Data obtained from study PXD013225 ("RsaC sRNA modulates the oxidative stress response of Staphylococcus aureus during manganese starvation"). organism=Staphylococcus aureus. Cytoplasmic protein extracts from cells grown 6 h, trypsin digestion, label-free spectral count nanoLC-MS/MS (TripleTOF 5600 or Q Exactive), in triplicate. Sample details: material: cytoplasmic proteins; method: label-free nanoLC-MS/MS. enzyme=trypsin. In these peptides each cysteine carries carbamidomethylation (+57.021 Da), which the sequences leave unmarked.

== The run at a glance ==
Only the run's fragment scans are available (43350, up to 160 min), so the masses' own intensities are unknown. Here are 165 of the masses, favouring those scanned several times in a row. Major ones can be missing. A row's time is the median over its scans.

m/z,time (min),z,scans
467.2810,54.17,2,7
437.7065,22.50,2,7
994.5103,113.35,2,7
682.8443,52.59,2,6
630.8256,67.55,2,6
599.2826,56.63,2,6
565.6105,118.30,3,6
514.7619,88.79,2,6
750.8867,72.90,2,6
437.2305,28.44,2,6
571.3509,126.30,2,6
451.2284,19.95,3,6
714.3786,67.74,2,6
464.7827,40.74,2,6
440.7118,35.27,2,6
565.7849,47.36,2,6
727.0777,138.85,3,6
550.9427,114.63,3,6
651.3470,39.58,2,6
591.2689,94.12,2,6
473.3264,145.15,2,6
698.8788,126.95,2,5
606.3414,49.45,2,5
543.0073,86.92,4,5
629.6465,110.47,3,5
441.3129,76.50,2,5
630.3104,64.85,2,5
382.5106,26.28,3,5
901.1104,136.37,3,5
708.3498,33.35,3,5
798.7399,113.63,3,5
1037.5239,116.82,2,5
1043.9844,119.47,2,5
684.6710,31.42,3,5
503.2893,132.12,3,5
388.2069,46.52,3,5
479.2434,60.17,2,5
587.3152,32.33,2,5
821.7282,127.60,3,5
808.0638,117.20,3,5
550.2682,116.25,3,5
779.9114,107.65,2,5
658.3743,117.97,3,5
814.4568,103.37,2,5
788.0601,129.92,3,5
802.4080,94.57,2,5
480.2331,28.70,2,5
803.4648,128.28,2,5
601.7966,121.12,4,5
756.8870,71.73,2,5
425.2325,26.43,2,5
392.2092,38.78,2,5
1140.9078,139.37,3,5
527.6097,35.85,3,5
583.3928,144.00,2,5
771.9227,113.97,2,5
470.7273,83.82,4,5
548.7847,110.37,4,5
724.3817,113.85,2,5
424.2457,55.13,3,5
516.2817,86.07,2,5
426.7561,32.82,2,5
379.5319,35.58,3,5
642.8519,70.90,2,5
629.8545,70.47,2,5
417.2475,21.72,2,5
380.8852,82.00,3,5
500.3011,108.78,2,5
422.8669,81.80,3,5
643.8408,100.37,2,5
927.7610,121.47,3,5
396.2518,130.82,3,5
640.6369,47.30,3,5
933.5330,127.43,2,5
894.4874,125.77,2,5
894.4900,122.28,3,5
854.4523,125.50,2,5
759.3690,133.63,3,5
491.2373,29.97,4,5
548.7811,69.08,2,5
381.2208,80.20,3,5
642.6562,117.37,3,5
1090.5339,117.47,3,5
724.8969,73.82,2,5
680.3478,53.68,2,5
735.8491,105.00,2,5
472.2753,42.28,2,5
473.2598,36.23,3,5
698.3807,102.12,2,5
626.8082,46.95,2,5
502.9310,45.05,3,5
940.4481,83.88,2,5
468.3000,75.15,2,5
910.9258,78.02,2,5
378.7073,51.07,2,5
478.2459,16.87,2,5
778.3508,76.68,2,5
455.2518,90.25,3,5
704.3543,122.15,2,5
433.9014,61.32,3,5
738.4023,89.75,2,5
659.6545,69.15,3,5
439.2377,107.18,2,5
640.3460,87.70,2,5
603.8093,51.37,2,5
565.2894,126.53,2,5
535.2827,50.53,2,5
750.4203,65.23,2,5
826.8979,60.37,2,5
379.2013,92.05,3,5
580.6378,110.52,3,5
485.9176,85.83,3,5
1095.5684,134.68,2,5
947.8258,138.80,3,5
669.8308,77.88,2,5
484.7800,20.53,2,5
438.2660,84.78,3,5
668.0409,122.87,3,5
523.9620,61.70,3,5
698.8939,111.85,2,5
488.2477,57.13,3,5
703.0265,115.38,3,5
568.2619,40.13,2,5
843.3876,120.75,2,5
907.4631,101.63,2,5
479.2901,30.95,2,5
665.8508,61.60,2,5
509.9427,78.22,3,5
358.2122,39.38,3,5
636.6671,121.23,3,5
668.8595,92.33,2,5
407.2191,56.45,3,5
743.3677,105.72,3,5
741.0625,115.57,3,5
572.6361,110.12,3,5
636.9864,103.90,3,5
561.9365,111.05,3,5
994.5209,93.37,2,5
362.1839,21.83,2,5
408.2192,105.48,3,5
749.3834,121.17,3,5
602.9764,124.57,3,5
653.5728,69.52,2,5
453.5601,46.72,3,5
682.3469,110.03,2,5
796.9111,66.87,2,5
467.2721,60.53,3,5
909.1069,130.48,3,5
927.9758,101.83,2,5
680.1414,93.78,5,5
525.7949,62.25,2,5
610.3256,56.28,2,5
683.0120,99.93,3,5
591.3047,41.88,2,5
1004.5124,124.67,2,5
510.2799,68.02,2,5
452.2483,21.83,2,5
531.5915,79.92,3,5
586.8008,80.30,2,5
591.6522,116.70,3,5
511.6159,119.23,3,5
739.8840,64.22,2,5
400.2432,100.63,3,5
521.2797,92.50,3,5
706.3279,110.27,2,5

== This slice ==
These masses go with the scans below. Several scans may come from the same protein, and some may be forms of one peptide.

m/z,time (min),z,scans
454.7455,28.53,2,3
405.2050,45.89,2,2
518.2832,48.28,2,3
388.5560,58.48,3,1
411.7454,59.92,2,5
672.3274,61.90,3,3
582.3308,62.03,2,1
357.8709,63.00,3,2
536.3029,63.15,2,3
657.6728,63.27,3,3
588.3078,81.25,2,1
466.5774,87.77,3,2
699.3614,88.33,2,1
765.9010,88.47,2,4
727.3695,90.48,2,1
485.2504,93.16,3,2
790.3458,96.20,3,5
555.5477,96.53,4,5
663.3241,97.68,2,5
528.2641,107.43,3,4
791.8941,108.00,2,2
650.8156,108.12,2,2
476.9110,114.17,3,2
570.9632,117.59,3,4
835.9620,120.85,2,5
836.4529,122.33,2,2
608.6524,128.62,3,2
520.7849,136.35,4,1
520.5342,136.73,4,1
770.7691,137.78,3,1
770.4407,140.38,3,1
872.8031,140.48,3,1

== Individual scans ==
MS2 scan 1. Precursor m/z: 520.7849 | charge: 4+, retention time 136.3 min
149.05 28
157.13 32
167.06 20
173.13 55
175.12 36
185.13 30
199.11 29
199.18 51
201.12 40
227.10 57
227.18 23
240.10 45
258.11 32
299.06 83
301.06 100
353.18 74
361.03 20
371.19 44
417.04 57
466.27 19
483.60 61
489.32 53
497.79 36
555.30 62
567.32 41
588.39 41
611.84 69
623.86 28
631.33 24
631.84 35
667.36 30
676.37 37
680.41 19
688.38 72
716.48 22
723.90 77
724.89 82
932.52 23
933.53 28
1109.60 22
Explained peaks:
mz,ion
175.12,y1 +R
489.32,y4 +SKV
588.39,y5 +V
716.48,y6 +K
497.79,y8++ +YD
1109.60,y9 +D
555.30,y9++
611.84,y10++ +I
676.37,y11++ +E
724.89,y12++ +P
483.60,y12+++
258.11,b2 +EQ
371.19,b3 +L
667.36,y11-H2O++
240.10,b2-H2O
353.18,b3-H2O
466.27,b4-H2O
199.11,int PE-CO
199.18,int LI-CO
227.10,int PE
227.18,int LI
Top hit: EQLIFPEIDYDKVSKVR with an M+1 precursor
Est. probability: 0.99

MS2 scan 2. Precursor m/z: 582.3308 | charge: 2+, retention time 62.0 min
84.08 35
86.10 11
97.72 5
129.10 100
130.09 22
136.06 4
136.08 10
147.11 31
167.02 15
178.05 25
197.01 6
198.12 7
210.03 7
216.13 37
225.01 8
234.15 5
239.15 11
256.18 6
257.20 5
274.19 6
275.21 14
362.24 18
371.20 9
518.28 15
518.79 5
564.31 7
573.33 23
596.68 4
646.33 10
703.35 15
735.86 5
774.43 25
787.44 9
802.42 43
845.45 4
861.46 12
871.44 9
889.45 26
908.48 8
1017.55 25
Explained peaks:
mz,ion
147.11,y1 +K
275.21,y2 +K
362.24,y3 +S
908.48,y8
256.18,b2 +VR
371.20,b3 +D
518.28,b4 +F
646.33,b5 +Q
703.35,b6 +G
802.42,b7 +V
889.45,b8 +S
1017.55,b9 +K
129.10,y1-H2O
130.09,y1-NH3
257.20,y2-H2O
239.15,b2-NH3
871.44,b8-H2O
774.43,a7
861.46,a8
573.33,p-H2O++
198.12,int SK-H2O
216.13,int SK
84.08,K-NH3 immonium
Top hit: VRDFQGVSKK
Est. probability: 0.99

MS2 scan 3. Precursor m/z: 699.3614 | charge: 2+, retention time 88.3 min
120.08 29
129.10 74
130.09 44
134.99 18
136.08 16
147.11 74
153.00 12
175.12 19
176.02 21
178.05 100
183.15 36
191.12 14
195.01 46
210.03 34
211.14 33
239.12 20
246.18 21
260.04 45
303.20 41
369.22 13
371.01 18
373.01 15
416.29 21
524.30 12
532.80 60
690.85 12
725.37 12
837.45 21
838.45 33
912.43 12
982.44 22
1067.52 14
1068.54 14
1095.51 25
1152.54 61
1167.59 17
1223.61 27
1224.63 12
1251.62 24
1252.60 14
Explained peaks:
mz,ion
147.11,y1 +K
246.18,y2 +V
303.20,y3 +G
416.29,y4 +L
532.80,y10++
982.44,b9
1152.54,b11 +LG
1251.62,b12 +V
129.10,y1-H2O
130.09,y1-NH3
191.12,a2
1223.61,a12
690.85,p-NH3++
120.08,F immonium
136.08,Y immonium
Top hit: AFDGRGNYTLGVK
Est. probability: 0.90

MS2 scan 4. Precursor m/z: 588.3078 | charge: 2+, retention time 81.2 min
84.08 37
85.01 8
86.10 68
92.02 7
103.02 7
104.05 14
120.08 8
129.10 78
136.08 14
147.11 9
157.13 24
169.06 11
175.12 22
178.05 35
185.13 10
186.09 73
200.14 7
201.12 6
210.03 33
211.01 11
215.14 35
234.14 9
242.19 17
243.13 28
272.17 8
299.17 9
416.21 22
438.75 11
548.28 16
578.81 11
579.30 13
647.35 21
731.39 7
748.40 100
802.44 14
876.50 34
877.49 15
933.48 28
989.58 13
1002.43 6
Explained peaks:
mz,ion
147.11,y1 +K
234.14,y2 +S
802.44,y7
933.48,y8 +M
243.13,b2 +LE
129.10,y1-H2O
215.14,a2
579.30,p-H2O++
84.08,K-NH3 immonium
86.10,L/I immonium
104.05,M immonium
Top hit: LEMNVNQLSK
Est. probability: 0.90
Likely also present: ANLKTVMIER, charge 2, m/z 587.83; its peaks: y1 175.12, b2 186.09, b3 299.17, y4 548.28, y5 647.35, y6 748.40, y7 876.50, y8 989.58

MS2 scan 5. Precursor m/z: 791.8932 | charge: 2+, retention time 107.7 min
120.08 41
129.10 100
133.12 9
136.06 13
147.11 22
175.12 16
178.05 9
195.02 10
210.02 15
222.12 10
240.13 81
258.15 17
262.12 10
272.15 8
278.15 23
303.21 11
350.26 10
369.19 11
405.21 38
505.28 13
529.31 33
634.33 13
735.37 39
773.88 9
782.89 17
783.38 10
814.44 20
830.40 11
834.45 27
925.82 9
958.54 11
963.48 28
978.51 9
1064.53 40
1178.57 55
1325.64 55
Explained peaks:
mz,ion
147.11,y1 +K
278.15,y2 +M
505.28,y4 +NL
634.33,y5 +E
735.37,y6 +T
834.45,y7 +V
963.48,y8 +E
1064.53,y9 +T
1178.57,y10 +N
1325.64,y11 +F
258.15,b2 +EK
405.21,b3 +F
129.10,y1-H2O
240.13,b2-H2O
830.40,b7-H2O
782.89,p-H2O++
783.38,p-NH3++
262.12,int FN
120.08,F immonium
Top hit: EKFNTEVTENLMK
Est. probability: 0.99

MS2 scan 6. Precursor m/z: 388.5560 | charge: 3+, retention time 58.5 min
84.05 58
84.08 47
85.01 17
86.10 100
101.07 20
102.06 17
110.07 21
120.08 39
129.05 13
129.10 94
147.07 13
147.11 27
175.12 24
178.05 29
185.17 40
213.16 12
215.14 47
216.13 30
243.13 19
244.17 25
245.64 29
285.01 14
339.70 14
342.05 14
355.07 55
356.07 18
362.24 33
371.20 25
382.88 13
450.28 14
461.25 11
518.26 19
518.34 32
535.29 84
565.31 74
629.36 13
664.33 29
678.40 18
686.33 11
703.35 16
The same neutral mass as scan 2, in a different charge state, but 4 min earlier. Shared peaks include that scan's b3, b6, y1 and y3.
Explained peaks:
mz,ion
147.11,y1 +K
362.24,y3 +SK
371.20,b3 +VRD
703.35,b6 +FQG
129.10,y1-H2O
629.36,y6-NH3
686.33,b6-NH3
382.88,p-NH3+++
84.05,Q-NH3 immonium
84.08,K-NH3 immonium
101.07,Q immonium
120.08,F immonium
Top hit: VRDFQGVSKK
Est. probability: 0.99

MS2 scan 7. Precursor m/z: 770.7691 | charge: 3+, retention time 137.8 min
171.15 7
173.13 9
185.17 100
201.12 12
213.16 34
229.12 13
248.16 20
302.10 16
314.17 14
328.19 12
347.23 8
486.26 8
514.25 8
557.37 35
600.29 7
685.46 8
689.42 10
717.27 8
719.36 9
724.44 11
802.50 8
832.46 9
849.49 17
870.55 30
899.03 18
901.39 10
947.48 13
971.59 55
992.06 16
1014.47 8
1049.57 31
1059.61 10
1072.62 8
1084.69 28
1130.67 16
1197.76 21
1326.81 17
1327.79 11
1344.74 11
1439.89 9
Explained peaks:
mz,ion
248.16,y2 +TK
347.23,y3 +V
557.37,y5 +PL
685.46,y6 +K
870.55,y8 +GQ
971.59,y9 +T
1084.69,y10 +I
1197.76,y11 +L
1326.81,y12 +E
1439.89,y13 +L
849.49,y15++ +EE
899.03,y16++ +V
992.06,y18++ +N[Deamidated]A
1049.57,y19++ +D
213.16,b2 +VL
328.19,b3 +D
514.25,b5 +N[Deamidated]A
185.17,a2
486.26,a5
173.13,int VT-CO
201.12,int VT
229.12,int LD
302.10,int DN[Deamidated]A
Top hit: VLDN[Deamidated]AVEELELITGQKPLVTK
Est. probability: 0.95

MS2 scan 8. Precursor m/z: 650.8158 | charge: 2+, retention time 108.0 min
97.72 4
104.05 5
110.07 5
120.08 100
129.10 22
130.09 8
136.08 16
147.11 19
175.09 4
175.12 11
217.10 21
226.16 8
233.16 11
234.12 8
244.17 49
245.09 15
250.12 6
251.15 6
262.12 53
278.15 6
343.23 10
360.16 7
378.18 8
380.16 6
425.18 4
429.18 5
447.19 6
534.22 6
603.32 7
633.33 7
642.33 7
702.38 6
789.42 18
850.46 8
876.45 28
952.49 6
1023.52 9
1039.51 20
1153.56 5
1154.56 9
Explained peaks:
mz,ion
147.11,y1 +K
244.17,y2 +P
343.23,y3 +V
603.32,y5 +ME
702.38,y6 +V
789.42,y7 +S
876.45,y8 +S
1039.51,y9 +Y
1153.56,y10 +N
262.12,b2 +FN
425.18,b3 +Y
129.10,y1-H2O
130.09,y1-NH3
226.16,y2-H2O
245.09,b2-NH3
234.12,a2
360.16,int VME
447.19,int SVME
104.05,M immonium
120.08,F immonium
136.08,Y immonium
Top hit: FNYSSVMEVPK
Est. probability: 0.99

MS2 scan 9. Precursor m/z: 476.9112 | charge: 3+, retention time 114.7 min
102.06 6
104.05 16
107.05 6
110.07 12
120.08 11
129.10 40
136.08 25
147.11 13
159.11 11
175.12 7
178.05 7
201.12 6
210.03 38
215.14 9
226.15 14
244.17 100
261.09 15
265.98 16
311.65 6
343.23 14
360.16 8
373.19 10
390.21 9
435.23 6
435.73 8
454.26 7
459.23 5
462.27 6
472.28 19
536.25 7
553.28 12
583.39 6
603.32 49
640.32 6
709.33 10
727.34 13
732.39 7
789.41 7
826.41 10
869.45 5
Compared with scan 8, the neutral mass is about 128.09 Da heavier. Shared peaks include scan 8's y1, y2, y3, y5 and y7. Shifted by that mass: scan 8's b2 to 390.21 (b3 here), b3 to 553.28 (b4 here).
Explained peaks:
mz,ion
147.11,y1 +K
244.17,y2 +P
343.23,y3 +V
472.28,y4 +E
603.32,y5 +M
789.41,y7 +SV
390.21,b3 +KFN
553.28,b4 +Y
727.34,b6 +SS
826.41,b7 +V
129.10,y1-H2O
226.15,y2-H2O
454.26,y4-H2O
373.19,b3-NH3
536.25,b4-NH3
311.65,b5-H2O++
709.33,b6-H2O
261.09,int ME
360.16,int VME
102.06,E immonium
104.05,M immonium
120.08,F immonium
136.08,Y immonium
Top hit: KFNYSSVMEVPK
Est. probability: 0.99

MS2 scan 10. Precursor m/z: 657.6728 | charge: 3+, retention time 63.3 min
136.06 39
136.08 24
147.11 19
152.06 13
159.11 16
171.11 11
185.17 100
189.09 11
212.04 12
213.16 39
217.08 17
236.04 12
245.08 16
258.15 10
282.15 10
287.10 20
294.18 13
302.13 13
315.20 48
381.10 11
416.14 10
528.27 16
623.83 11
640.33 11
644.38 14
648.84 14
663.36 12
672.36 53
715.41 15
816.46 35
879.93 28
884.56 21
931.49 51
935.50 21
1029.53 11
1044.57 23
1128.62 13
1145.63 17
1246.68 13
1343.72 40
Explained peaks:
mz,ion
147.11,y1 +K
315.20,y3 +PA
644.38,y6 +NSK
715.41,y7 +A
816.46,y8 +T
931.49,y9 +D
1044.57,y10 +I
1145.63,y11 +T
1246.68,y12 +T
623.83,y12++
1343.72,y13 +P
672.36,y13++
879.93,y17++
213.16,b2 +VL
663.36,y13-H2O++
185.17,a2
171.11,int LG
189.09,int DT-CO
217.08,int DT
245.08,int DE
287.10,int GND
416.14,int GNDE
528.27,int PTTID
Top hit: VLGNDEPTTIDTANSKPAK
Est. probability: 0.99

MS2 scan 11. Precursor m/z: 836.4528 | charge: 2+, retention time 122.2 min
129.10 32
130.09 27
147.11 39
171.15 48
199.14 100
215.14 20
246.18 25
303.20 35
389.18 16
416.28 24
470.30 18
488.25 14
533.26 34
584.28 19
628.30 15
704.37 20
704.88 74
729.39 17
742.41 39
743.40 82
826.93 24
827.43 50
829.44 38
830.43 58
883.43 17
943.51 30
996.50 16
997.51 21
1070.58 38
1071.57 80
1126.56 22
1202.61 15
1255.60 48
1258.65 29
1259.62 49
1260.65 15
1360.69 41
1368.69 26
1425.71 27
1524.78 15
Explained peaks:
mz,ion
147.11,y1 +K
246.18,y2 +V
533.26,y5 +GN[Deamidated]D
743.40,y7 +PI
830.43,y8 +S
943.51,y9 +L
1071.57,y11 +GA
1202.61,y12 +M
1259.62,y13 +G
1360.69,y14 +T
199.14,b2 +VV
470.30,b5 +ITG
729.39,b8 +MGA
129.10,y1-H2O
130.09,y1-NH3
997.51,y10-NH3
171.15,a2
215.14,int IT
Top hit: VVITGMGALSPIGN[Deamidated]DVK
Est. probability: 0.95

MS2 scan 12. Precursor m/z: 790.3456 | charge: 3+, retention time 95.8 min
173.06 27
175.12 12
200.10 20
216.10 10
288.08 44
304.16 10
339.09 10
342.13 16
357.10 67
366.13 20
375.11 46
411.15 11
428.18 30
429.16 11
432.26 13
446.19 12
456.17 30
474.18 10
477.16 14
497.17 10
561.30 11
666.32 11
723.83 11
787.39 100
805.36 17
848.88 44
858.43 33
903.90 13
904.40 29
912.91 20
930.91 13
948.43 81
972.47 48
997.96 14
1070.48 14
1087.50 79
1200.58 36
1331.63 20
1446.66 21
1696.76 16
Explained peaks: nothing assigned
Top hit: unknown

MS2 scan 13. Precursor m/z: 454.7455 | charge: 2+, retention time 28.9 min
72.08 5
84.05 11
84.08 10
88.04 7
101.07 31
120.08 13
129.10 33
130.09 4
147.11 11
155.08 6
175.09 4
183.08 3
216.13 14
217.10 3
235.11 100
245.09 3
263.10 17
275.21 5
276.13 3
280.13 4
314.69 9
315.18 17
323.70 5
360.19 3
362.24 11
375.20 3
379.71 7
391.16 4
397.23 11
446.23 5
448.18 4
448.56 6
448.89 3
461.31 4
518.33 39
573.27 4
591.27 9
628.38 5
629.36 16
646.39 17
Compared with scan 6, the neutral mass is about 255.17 Da lighter. Recurring here: scan 6's y1 and y3. Shifted by that mass: scan 6's b6 to 448.18 (b4 here).
Explained peaks:
mz,ion
147.11,y1 +K
275.21,y2 +K
362.24,y3 +S
461.31,y4 +V
518.33,y5 +G
646.39,y6 +Q
323.70,y6++
397.23,y7++ +F
263.10,b2 +DF
391.16,b3 +Q
448.18,b4 +G
129.10,y1-H2O
130.09,y1-NH3
628.38,y6-H2O
629.36,y6-NH3
314.69,y6-H2O++
315.18,y6-NH3++
245.09,b2-H2O
88.04,a1
235.11,a2
446.23,p-NH3++
216.13,int SK
276.13,int FQ
72.08,V immonium
84.05,Q-NH3 immonium
84.08,K-NH3 immonium
101.07,Q immonium
120.08,F immonium
Top hit: DFQGVSKK
Est. probability: 0.99

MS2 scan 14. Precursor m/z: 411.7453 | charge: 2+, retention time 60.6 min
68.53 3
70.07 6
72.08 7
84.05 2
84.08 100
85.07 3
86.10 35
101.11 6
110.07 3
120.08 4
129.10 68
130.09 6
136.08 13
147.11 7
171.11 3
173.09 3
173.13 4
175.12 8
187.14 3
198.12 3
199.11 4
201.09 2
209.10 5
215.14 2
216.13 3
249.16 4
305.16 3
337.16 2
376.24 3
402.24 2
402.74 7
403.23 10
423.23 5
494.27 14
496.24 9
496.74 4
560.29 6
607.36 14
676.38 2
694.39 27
Explained peaks:
mz,ion
175.12,y1 +R
423.23,y3 +TF
494.27,y4 +A
607.36,y5 +I
694.39,y6 +S
216.13,b2 +KS
305.16,y2-NH3
676.38,y6-H2O
198.12,b2-H2O
199.11,b2-NH3
101.11,a1
402.74,p-H2O++
403.23,p-NH3++
84.08,K-NH3 immonium
86.10,L/I immonium
120.08,F immonium
Top hit: KSIATFR
Est. probability: 0.99

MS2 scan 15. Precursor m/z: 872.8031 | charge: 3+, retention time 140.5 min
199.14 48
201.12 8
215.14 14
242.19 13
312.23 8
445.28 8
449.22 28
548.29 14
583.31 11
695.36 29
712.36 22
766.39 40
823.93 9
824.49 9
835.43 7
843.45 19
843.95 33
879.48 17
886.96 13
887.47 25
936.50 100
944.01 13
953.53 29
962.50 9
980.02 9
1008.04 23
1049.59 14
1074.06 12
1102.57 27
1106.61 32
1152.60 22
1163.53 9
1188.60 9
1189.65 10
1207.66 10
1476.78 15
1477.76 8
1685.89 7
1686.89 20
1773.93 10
Explained peaks:
mz,ion
445.28,y4
962.50,y8
1685.89,y15
843.45,y15++
886.96,y16++ +S
199.14,b2 +VV
312.23,b3 +I
843.95,y15++ isotope
887.47,y16++ isotope
1686.89,y15 isotope
Top hit: VVITGMGALSPIGNDVKTTWENALK with an M+2 precursor
Est. probability: 0.55
Runners-up: VVITGMGALSPIGN[Deamidated]DVKTTWENALK with an M+1 precursor (confidence 0.35)
Deamidation and a 13C precursor both add about 1 Da.
Likely also present: IKPGDTIVEPTSGNTGIGLAFVCAAK, charge 3, m/z 872.79; its peaks: b2 242.19, y4 449.22, y5 548.29, y6 695.36, y7 766.39, b8 824.49, y8 879.48, y9 936.50, b9 953.53, y10 1049.59, y11 1106.61, y12 1207.66

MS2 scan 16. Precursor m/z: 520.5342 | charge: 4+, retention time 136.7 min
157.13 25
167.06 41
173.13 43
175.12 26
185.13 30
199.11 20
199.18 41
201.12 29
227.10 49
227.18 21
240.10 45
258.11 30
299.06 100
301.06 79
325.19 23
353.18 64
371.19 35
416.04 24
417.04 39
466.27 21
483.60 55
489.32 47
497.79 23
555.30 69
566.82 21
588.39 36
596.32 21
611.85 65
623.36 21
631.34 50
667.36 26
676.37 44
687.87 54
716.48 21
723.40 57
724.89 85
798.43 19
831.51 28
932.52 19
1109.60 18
Explained peaks:
mz,ion
175.12,y1 +R
489.32,y4 +SKV
588.39,y5 +V
716.48,y6 +K
831.51,y7 +D
497.79,y8++ +Y
1109.60,y9 +D
555.30,y9++
611.85,y10++ +I
676.37,y11++ +E
724.89,y12++ +P
483.60,y12+++
798.43,y13++ +F
258.11,b2 +EQ
371.19,b3 +L
667.36,y11-H2O++
240.10,b2-H2O
353.18,b3-H2O
466.27,b4-H2O
199.11,int PE-CO
199.18,int LI-CO
227.10,int PE
227.18,int LI
Top hit: EQLIFPEIDYDKVSKVR
Est. probability: 0.99

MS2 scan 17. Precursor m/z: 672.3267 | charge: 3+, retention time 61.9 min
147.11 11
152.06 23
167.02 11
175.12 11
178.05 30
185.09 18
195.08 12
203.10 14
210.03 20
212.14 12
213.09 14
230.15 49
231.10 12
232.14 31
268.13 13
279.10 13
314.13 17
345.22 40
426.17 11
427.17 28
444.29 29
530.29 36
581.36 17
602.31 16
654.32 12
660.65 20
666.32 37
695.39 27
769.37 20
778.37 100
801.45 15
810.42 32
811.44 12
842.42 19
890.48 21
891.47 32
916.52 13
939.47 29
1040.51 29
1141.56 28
Explained peaks:
mz,ion
175.12,y1 +R
232.14,y2 +G
345.22,y3 +L
444.29,y4 +V
581.36,y5 +H
695.39,y6 +N
810.42,y7 +D
939.47,y8 +E
1040.51,y9 +T
1141.56,y10 +T
778.37,y14++
842.42,y15++ +K
231.10,b2 +ET
769.37,y14-H2O++
213.09,b2-H2O
314.13,b3-H2O
203.10,a2
666.32,p-H2O+++
185.09,int PS
212.14,int TK-H2O
230.15,int TK
Top hit: ETTKPSTETTEDNHVLGR
Est. probability: 0.99

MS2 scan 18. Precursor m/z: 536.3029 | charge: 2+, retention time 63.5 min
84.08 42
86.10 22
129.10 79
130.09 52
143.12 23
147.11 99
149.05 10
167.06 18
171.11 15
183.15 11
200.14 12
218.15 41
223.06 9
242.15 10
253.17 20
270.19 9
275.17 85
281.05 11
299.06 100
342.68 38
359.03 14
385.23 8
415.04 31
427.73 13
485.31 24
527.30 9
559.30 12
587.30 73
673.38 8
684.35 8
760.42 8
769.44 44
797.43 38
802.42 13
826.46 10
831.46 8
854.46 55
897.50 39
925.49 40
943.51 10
Explained peaks:
mz,ion
147.11,y1 +K
218.15,y2 +A
275.17,y3 +G
485.31,y5 +PI
802.42,y8 +EGM
270.19,b2 +LR
587.30,b5 +EGM
684.35,b6 +P
342.68,b6++
797.43,b7 +I
854.46,b8 +G
427.73,b8++
925.49,b9 +A
129.10,y1-H2O
130.09,y1-NH3
200.14,y2-H2O
253.17,b2-NH3
559.30,a5
769.44,a7
826.46,a8
897.50,a9
527.30,p-H2O++
143.12,int IG-CO
171.11,int IG
242.15,int IGA
84.08,K-NH3 immonium
86.10,L/I immonium
Top hit: LREGMPIGAK
Est. probability: 0.99

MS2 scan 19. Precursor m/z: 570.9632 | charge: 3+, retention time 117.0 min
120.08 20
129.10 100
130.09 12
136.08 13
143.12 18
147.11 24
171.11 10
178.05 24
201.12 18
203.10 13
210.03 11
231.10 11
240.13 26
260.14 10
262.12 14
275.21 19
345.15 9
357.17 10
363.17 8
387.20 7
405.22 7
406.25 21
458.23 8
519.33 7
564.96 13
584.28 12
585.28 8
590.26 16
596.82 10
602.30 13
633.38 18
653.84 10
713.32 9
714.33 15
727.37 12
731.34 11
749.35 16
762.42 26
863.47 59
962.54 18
Compared with scan 5, the neutral mass is about 128.10 Da heavier. Recurring here: that scan's b3 and y1. Shifted by that mass: that scan's y2 to 406.25 (y3 here), y4 to 633.38 (y5 here), y5 to 762.42 (y6 here), y6 to 863.47 (y7 here), y7 to 962.54 (y8 here).
Explained peaks:
mz,ion
147.11,y1 +K
275.21,y2 +K
406.25,y3 +M
519.33,y4 +L
633.38,y5 +N
762.42,y6 +E
863.47,y7 +T
962.54,y8 +V
596.82,y10++ +TE
653.84,y11++ +N
727.37,y12++ +F
405.22,b3 +EKF
749.35,b6 +NTE
129.10,y1-H2O
130.09,y1-NH3
240.13,b2-H2O
387.20,b3-H2O
602.30,b5-H2O
731.34,b6-H2O
564.96,p-H2O+++
201.12,int VT
203.10,int TE-CO
231.10,int TE
260.14,int MK
262.12,int FN
363.17,int FNT
458.23,int TENL
120.08,F immonium
Top hit: EKFNTEVTENLMKK
Est. probability: 0.99

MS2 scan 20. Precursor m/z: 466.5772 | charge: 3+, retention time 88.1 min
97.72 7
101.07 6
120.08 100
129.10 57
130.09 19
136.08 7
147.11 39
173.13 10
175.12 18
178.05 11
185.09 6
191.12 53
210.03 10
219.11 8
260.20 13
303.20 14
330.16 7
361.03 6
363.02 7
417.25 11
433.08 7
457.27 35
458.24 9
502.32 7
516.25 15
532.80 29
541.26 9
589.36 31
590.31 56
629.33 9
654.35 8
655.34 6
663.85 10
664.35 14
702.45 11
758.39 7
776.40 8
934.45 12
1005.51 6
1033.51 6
The same neutral mass as scan 3, at another charge and at about the same time. Shared peaks include scan 3's y1, y3 and y10++.
Explained peaks:
mz,ion
147.11,y1 +K
303.20,y3 +GV
532.80,y10++
590.31,y11++ +D
663.85,y12++ +F
219.11,b2 +AF
129.10,y1-H2O
130.09,y1-NH3
191.12,a2
120.08,F immonium
136.08,Y immonium
664.35,y12++ isotope
Top hit: AFDGRGNYTLGVK
Est. probability: 0.90

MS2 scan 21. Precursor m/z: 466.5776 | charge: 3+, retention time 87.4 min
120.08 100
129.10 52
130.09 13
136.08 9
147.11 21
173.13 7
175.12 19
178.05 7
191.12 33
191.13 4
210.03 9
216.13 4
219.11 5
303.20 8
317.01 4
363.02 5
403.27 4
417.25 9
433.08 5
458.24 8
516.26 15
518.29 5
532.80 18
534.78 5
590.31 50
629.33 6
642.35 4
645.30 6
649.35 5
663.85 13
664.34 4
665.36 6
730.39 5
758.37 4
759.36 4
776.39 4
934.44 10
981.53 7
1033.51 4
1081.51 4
The same precursor as scan 20. The peaks in common include scan 20's b2, y1, y3, y10++, y11++ and y12++.
Explained peaks:
mz,ion
147.11,y1 +K
303.20,y3 +GV
532.80,y10++
590.31,y11++ +D
663.85,y12++ +F
219.11,b2 +AF
129.10,y1-H2O
130.09,y1-NH3
191.12,a2
120.08,F immonium
136.08,Y immonium
Top hit: AFDGRGNYTLGVK
Est. probability: 0.90

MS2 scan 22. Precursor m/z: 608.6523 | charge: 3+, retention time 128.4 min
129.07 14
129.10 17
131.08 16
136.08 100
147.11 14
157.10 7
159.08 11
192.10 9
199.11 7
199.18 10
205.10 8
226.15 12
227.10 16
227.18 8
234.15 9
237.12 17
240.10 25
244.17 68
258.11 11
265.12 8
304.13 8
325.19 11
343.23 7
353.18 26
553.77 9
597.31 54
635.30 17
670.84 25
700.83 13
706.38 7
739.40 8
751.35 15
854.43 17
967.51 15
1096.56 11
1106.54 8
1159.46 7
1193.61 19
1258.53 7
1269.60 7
Compared with scan 16, the neutral mass is about 255.17 Da lighter. Shared peaks include scan 16's b2. Shifted by that mass, divided by the ion's charge: scan 16's y4 to 234.15 (y2 here), y9 to 854.43 (y7 here), y12++ to 597.31 (y10++ here), y13++ to 670.84 (y11++ here).
Explained peaks:
mz,ion
147.11,y1 +K
234.15,y2 +S
739.40,y6
854.43,y7 +D
967.51,y8 +I
1096.56,y9 +E
1193.61,y10 +P
597.31,y10++
670.84,y11++ +F
258.11,b2 +EQ
129.10,y1-H2O
240.10,b2-H2O
353.18,b3-H2O
199.11,int PE-CO
199.18,int LI-CO
227.10,int PE
227.18,int LI
136.08,Y immonium
Top hit: EQLIFPEIDYDKVSK
Est. probability: 0.99

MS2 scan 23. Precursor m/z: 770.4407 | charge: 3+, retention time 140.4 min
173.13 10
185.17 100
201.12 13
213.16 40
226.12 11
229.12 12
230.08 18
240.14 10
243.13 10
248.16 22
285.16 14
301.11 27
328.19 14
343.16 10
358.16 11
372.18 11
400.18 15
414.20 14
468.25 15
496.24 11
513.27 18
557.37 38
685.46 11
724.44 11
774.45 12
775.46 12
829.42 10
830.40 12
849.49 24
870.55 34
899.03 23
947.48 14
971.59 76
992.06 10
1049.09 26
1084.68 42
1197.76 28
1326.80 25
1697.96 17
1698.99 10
Relative to scan 7, the neutral mass is about 0.99 Da lighter. Shared peaks include that scan's y6, y8, y9, y10, y11, y12, y15++ and y16++. Moved by the same mass, divided by the ion's charge: that scan's b5 to 513.27, y19++ to 1049.09.
Explained peaks:
mz,ion
248.16,y2 +TK
557.37,y5 +PLV
685.46,y6 +K
870.55,y8 +GQ
971.59,y9 +T
1084.68,y10 +I
1197.76,y11 +L
1326.80,y12 +E
1697.96,y15 +EEL
849.49,y15++
899.03,y16++ +V
1049.09,y19++ +DNA
213.16,b2 +VL
328.19,b3 +D
513.27,b5 +NA
496.24,b5-NH3
185.17,a2
173.13,int VT-CO
201.12,int VT
229.12,int LD
230.08,int DN
243.13,int EL
285.16,int NAV
301.11,int DNA
343.16,int LDN
358.16,int VEE
372.18,int EEL
400.18,int DNAV
414.20,int LDNA
Top hit: VLDNAVEELELITGQKPLVTK
Est. probability: 0.99

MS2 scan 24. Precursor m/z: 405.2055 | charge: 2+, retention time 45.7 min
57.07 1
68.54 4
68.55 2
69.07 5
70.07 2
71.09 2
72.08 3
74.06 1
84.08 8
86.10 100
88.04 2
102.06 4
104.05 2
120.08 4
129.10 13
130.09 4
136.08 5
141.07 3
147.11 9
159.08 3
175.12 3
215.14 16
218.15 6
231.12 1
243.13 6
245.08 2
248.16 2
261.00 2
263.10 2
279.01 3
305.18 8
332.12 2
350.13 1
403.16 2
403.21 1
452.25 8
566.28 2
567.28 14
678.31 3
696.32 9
Explained peaks:
mz,ion
147.11,y1 +K
218.15,y2 +A
305.18,y3 +S
452.25,y4 +F
567.28,y5 +D
696.32,y6 +E
243.13,b2 +IE
129.10,y1-H2O
130.09,y1-NH3
678.31,y6-H2O
215.14,a2
141.07,int SA-H2O
159.08,int SA
245.08,int ED
263.10,int DF
84.08,K-NH3 immonium
86.10,L/I immonium
88.04,D immonium
102.06,E immonium
120.08,F immonium
Top hit: IEDFSAK
Est. probability: 0.99

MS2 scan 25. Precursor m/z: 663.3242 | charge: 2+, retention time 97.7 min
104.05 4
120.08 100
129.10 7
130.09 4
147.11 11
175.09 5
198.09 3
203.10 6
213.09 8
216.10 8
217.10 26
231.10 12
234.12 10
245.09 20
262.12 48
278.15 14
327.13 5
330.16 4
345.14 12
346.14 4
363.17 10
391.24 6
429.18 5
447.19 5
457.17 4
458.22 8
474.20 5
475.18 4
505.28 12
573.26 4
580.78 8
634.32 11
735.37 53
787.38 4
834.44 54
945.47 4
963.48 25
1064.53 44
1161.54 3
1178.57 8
Against scan 5, the neutral mass is about 257.14 Da lighter. Recurring here: that scan's y2, y4, y5, y6, y7, y8, y9 and y10.
Explained peaks:
mz,ion
147.11,y1 +K
278.15,y2 +M
391.24,y3 +L
505.28,y4 +N
634.32,y5 +E
735.37,y6 +T
834.44,y7 +V
963.48,y8 +E
1064.53,y9 +T
1178.57,y10 +N
262.12,b2 +FN
363.17,b3 +T
129.10,y1-H2O
130.09,y1-NH3
945.47,y8-H2O
580.78,y10-H2O++
245.09,b2-NH3
346.14,b3-NH3
474.20,b4-H2O
475.18,b4-NH3
573.26,b5-H2O
234.12,a2
198.09,int NT-H2O
203.10,int TE-CO
213.09,int TE-H2O
216.10,int NT
231.10,int TE
327.13,int NTE-H2O
330.16,int TEV
345.14,int NTE
458.22,int TENL
104.05,M immonium
120.08,F immonium
Top hit: FNTEVTENLMK
Est. probability: 0.99

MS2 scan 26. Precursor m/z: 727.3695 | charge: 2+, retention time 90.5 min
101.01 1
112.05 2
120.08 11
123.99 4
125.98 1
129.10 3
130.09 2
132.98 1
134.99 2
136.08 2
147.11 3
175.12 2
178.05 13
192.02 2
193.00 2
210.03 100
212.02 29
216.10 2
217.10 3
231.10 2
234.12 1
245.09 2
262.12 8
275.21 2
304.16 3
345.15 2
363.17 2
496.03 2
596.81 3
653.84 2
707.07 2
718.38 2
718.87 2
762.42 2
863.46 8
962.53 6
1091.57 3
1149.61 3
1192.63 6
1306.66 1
Compared with scan 25, the neutral mass is about 128.09 Da heavier. Shared peaks include scan 25's b2, b3 and y1. Moved by the same mass: that scan's y5 to 762.42 (y6 here), y6 to 863.46 (y7 here), y7 to 962.53 (y8 here), y8 to 1091.57 (y9 here), y9 to 1192.63 (y10 here).
Explained peaks:
mz,ion
147.11,y1 +K
275.21,y2 +K
762.42,y6
863.46,y7 +T
962.53,y8 +V
1091.57,y9 +E
1192.63,y10 +T
596.81,y10++
1306.66,y11 +N
653.84,y11++
262.12,b2 +FN
363.17,b3 +T
129.10,y1-H2O
130.09,y1-NH3
245.09,b2-NH3
345.15,b3-H2O
234.12,a2
718.87,p-NH3++
120.08,F immonium
Top hit: FNTEVTENLMKK
Est. probability: 0.99

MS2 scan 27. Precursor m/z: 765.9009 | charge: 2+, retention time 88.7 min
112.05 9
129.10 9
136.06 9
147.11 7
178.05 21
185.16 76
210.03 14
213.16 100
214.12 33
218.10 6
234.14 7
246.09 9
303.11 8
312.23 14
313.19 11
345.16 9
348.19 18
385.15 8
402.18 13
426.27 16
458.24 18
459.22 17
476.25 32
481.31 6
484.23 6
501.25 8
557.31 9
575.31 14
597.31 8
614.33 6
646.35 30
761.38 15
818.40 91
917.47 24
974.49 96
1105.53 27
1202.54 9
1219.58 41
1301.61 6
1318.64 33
Explained peaks:
mz,ion
147.11,y1 +K
234.14,y2 +S
348.19,y3 +N
476.25,y4 +Q
575.31,y5 +V
646.35,y6 +A
761.38,y7 +D
818.40,y8 +G
917.47,y9 +V
974.49,y10 +G
1105.53,y11 +M
1219.58,y12 +N
1318.64,y13 +V
213.16,b2 +IV
312.23,b3 +V
426.27,b4 +N
557.31,b5 +M
614.33,b6 +G
129.10,y1-H2O
458.24,y4-H2O
459.22,y4-NH3
1202.54,y12-NH3
1301.61,y13-NH3
597.31,b6-NH3
185.16,a2
214.12,int VN
218.10,int NM-CO
246.09,int NM
303.11,int NMG
313.19,int VVN
345.16,int VNM
402.18,int VNMG
Top hit: IVVNMGVGDAVQNSK
Est. probability: 0.99

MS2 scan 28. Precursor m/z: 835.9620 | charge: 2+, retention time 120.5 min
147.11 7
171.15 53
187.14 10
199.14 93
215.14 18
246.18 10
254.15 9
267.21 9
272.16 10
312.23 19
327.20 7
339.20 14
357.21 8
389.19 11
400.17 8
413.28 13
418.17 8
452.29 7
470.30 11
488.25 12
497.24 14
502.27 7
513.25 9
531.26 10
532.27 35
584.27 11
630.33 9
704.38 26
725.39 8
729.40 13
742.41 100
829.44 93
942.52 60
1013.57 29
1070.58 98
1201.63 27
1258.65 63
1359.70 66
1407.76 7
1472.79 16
Against scan 11, this peptide measures about 0.98 Da lighter. Shared peaks include that scan's b2, b5, b8, y1 and y2. Moved by the same mass: that scan's y5 to 532.27, y7 to 742.41, y8 to 829.44, y9 to 942.52, y11 to 1070.58.
Explained peaks:
mz,ion
147.11,y1 +K
246.18,y2 +V
532.27,y5 +GND
742.41,y7 +PI
829.44,y8 +S
942.52,y9 +L
1013.57,y10 +A
1070.58,y11 +G
1201.63,y12 +M
1258.65,y13 +G
1359.70,y14 +T
1472.79,y15 +I
199.14,b2 +VV
312.23,b3 +I
413.28,b4 +T
470.30,b5 +G
729.40,b8 +MGA
725.39,y7-NH3
452.29,b5-H2O
171.15,a2
187.14,int IT-CO
215.14,int IT
254.15,int ITG-H2O
272.16,int ITG
497.24,int PIGND
Top hit: VVITGMGALSPIGNDVK
Est. probability: 0.99

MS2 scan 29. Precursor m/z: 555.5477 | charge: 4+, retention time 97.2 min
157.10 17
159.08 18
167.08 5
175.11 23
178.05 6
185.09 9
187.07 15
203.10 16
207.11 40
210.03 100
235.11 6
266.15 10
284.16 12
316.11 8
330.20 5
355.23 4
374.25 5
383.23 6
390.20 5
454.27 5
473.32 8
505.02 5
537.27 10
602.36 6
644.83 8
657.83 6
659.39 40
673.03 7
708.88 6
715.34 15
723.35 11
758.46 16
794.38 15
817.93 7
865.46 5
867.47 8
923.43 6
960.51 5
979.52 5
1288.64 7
Explained peaks: nothing assigned
Top hit: no reliable match

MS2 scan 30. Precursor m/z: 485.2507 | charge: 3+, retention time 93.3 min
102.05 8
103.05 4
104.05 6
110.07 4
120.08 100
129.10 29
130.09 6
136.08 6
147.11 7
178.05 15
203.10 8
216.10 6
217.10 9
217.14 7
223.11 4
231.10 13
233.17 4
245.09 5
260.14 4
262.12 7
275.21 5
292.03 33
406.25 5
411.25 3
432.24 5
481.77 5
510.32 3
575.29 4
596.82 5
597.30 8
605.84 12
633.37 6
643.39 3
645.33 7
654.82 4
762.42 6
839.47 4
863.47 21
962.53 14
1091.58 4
The same neutral mass as scan 26, in a different charge state, but 3 min later. Recurring here: that scan's b2, y1, y2, y6, y7, y8, y9 and y10++.
Explained peaks:
mz,ion
147.11,y1 +K
275.21,y2 +K
406.25,y3 +M
633.37,y5 +NL
762.42,y6 +E
863.47,y7 +T
432.24,y7++
962.53,y8 +V
481.77,y8++
1091.58,y9 +E
596.82,y10++ +T
262.12,b2 +FN
129.10,y1-H2O
130.09,y1-NH3
245.09,b2-NH3
203.10,int TE-CO
216.10,int NT
231.10,int TE
260.14,int MK
102.05,E immonium
104.05,M immonium
120.08,F immonium
Top hit: FNTEVTENLMKK
Est. probability: 0.99

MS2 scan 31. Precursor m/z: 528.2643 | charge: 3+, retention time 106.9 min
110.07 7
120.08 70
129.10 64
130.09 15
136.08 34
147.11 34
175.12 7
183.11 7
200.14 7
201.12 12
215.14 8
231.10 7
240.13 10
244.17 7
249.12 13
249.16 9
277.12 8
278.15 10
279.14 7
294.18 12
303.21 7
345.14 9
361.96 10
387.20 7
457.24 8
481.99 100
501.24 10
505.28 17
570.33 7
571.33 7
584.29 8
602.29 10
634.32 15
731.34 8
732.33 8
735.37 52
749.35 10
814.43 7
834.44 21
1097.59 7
Same neutral mass as scan 5, in a different charge state. The peaks in common include that scan's y1, y2, y4, y5, y6 and y7.
Explained peaks:
mz,ion
147.11,y1 +K
278.15,y2 +M
505.28,y4 +NL
634.32,y5 +E
735.37,y6 +T
834.44,y7 +V
749.35,b6
129.10,y1-H2O
130.09,y1-NH3
240.13,b2-H2O
387.20,b3-H2O
501.24,b4-H2O
602.29,b5-H2O
731.34,b6-H2O
183.11,int VT-H2O
201.12,int VT
231.10,int TE
345.14,int NTE
120.08,F immonium
Top hit: EKFNTEVTENLMK
Est. probability: 0.99

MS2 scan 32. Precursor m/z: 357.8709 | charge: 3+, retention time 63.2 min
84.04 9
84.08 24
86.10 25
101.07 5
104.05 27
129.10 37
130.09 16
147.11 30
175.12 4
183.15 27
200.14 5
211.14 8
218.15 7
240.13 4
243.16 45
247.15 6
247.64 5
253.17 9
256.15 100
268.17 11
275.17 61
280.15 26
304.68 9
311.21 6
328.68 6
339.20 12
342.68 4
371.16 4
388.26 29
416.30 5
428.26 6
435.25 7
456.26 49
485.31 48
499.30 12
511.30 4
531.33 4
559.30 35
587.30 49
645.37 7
The same neutral mass as scan 18, in a different charge state and at about the same time. Recurring here: scan 18's b5, b6++, y1, y2, y3 and y5.
Explained peaks:
mz,ion
147.11,y1 +K
218.15,y2 +A
275.17,y3 +G
388.26,y4 +I
485.31,y5 +P
243.16,y5++
456.26,b4
587.30,b5 +M
342.68,b6++ +P
129.10,y1-H2O
130.09,y1-NH3
200.14,y2-H2O
253.17,b2-NH3
428.26,a4
559.30,a5
183.15,int PI-CO
211.14,int PI
268.17,int PIG
339.20,int PIGA
84.04,E-H2O immonium
84.08,K-NH3 immonium
86.10,L/I immonium
104.05,M immonium
Top hit: LREGMPIGAK
Est. probability: 0.99

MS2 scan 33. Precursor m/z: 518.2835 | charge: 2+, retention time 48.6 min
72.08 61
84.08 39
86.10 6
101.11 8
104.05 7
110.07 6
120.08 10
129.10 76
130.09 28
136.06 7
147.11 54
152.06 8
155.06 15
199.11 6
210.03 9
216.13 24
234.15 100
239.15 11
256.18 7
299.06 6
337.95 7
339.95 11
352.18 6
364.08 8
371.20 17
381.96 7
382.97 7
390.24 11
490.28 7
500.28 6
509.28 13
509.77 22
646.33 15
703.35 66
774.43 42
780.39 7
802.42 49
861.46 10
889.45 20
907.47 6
Compared with scan 6, this peptide measures about 128.09 Da lighter. Recurring here: scan 6's b3, b6 and y1. Moved by the same mass: that scan's y3 to 234.15 (y2 here).
Explained peaks:
mz,ion
147.11,y1 +K
234.15,y2 +S
390.24,y4 +GV
780.39,y7 +DFQ
256.18,b2 +VR
371.20,b3 +D
646.33,b5 +FQ
703.35,b6 +G
352.18,b6++
802.42,b7 +V
889.45,b8 +S
129.10,y1-H2O
130.09,y1-NH3
216.13,y2-H2O
239.15,b2-NH3
774.43,a7
861.46,a8
509.28,p-H2O++
509.77,p-NH3++
72.08,V immonium
84.08,K-NH3 immonium
101.11,K immonium
120.08,F immonium
Top hit: VRDFQGVSK
Est. probability: 0.99

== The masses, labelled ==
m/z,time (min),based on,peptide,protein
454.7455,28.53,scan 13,DFQGVSKK,rplE
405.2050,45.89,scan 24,IEDFSAK,dnaA
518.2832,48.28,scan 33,VRDFQGVSK,rplE
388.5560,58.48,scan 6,VRDFQGVSKK,rplE
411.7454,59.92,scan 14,KSIATFR,rplE
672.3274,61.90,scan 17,ETTKPSTETTEDNHVLGR,dnaA
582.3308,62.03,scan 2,VRDFQGVSKK,rplE
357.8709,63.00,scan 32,LREGMPIGAK,rplE
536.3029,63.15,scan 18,LREGMPIGAK,rplE
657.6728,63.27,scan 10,VLGNDEPTTIDTANSKPAK,yabA
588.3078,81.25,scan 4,LEMNVNQLSK,yabA
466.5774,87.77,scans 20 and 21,AFDGRGNYTLGVK,rplE
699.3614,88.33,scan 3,AFDGRGNYTLGVK,rplE
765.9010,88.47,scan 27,IVVNMGVGDAVQNSK,rplE
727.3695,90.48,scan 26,FNTEVTENLMKK,rplE
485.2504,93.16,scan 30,FNTEVTENLMKK,rplE
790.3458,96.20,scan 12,no label,-
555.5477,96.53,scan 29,no label,-
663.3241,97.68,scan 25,FNTEVTENLMK,rplE
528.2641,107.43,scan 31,EKFNTEVTENLMK,rplE
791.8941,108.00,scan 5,EKFNTEVTENLMK,rplE
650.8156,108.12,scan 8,FNYSSVMEVPK,rplE
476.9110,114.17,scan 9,KFNYSSVMEVPK,rplE
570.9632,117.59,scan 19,EKFNTEVTENLMKK,rplE
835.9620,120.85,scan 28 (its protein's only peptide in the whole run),VVITGMGALSPIGNDVK,fabF (rests on one peptide)
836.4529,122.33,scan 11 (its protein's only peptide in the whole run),VVITGMGALSPIGN[Deamidated]DVK,fabF (rests on one peptide)
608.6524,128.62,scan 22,EQLIFPEIDYDKVSK,rplE
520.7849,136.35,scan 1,EQLIFPEIDYDKVSKVR with an M+1 precursor,rplE
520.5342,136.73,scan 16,EQLIFPEIDYDKVSKVR,rplE
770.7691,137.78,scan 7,VLDN[Deamidated]AVEELELITGQKPLVTK,rplE
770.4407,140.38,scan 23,VLDNAVEELELITGQKPLVTK,rplE
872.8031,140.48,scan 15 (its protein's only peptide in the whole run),VVITGMGALSPIGNDVKTTWENALK with an M+2 precursor (uncertain),fabF (rests on one peptide)

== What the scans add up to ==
- Scans 1, 2, 3, 5, 6, 7, 8, 9, 13, 14, 16, 18, 19, 20, 21, 22, 23, 25, 26, 27, 30, 31, 32 and 33: 16 peptides of Large ribosomal subunit protein uL5 (rplE, Q99S33). These scans cover residues 6-30, 34-69, 72-88 and 111-150 of its 179 residues.
- Scans 4 and 10: 2 peptides of Replication initiation control protein YabA (yabA, Q99WB7). These scans cover residues 13-22 and 51-69 of its 115 residues.
- Scans 11, 15 and 28: 2 peptides of 3-oxoacyl-[acyl-carrier-protein] synthase 2 (fabF, Q99VA6). These scans cover residues 7-31 of its 414 residues.
- Scans 17 and 24: 2 peptides of Chromosomal replication initiator protein DnaA (dnaA, P68867). These scans cover residues 96-113 and 376-382 of its 453 residues.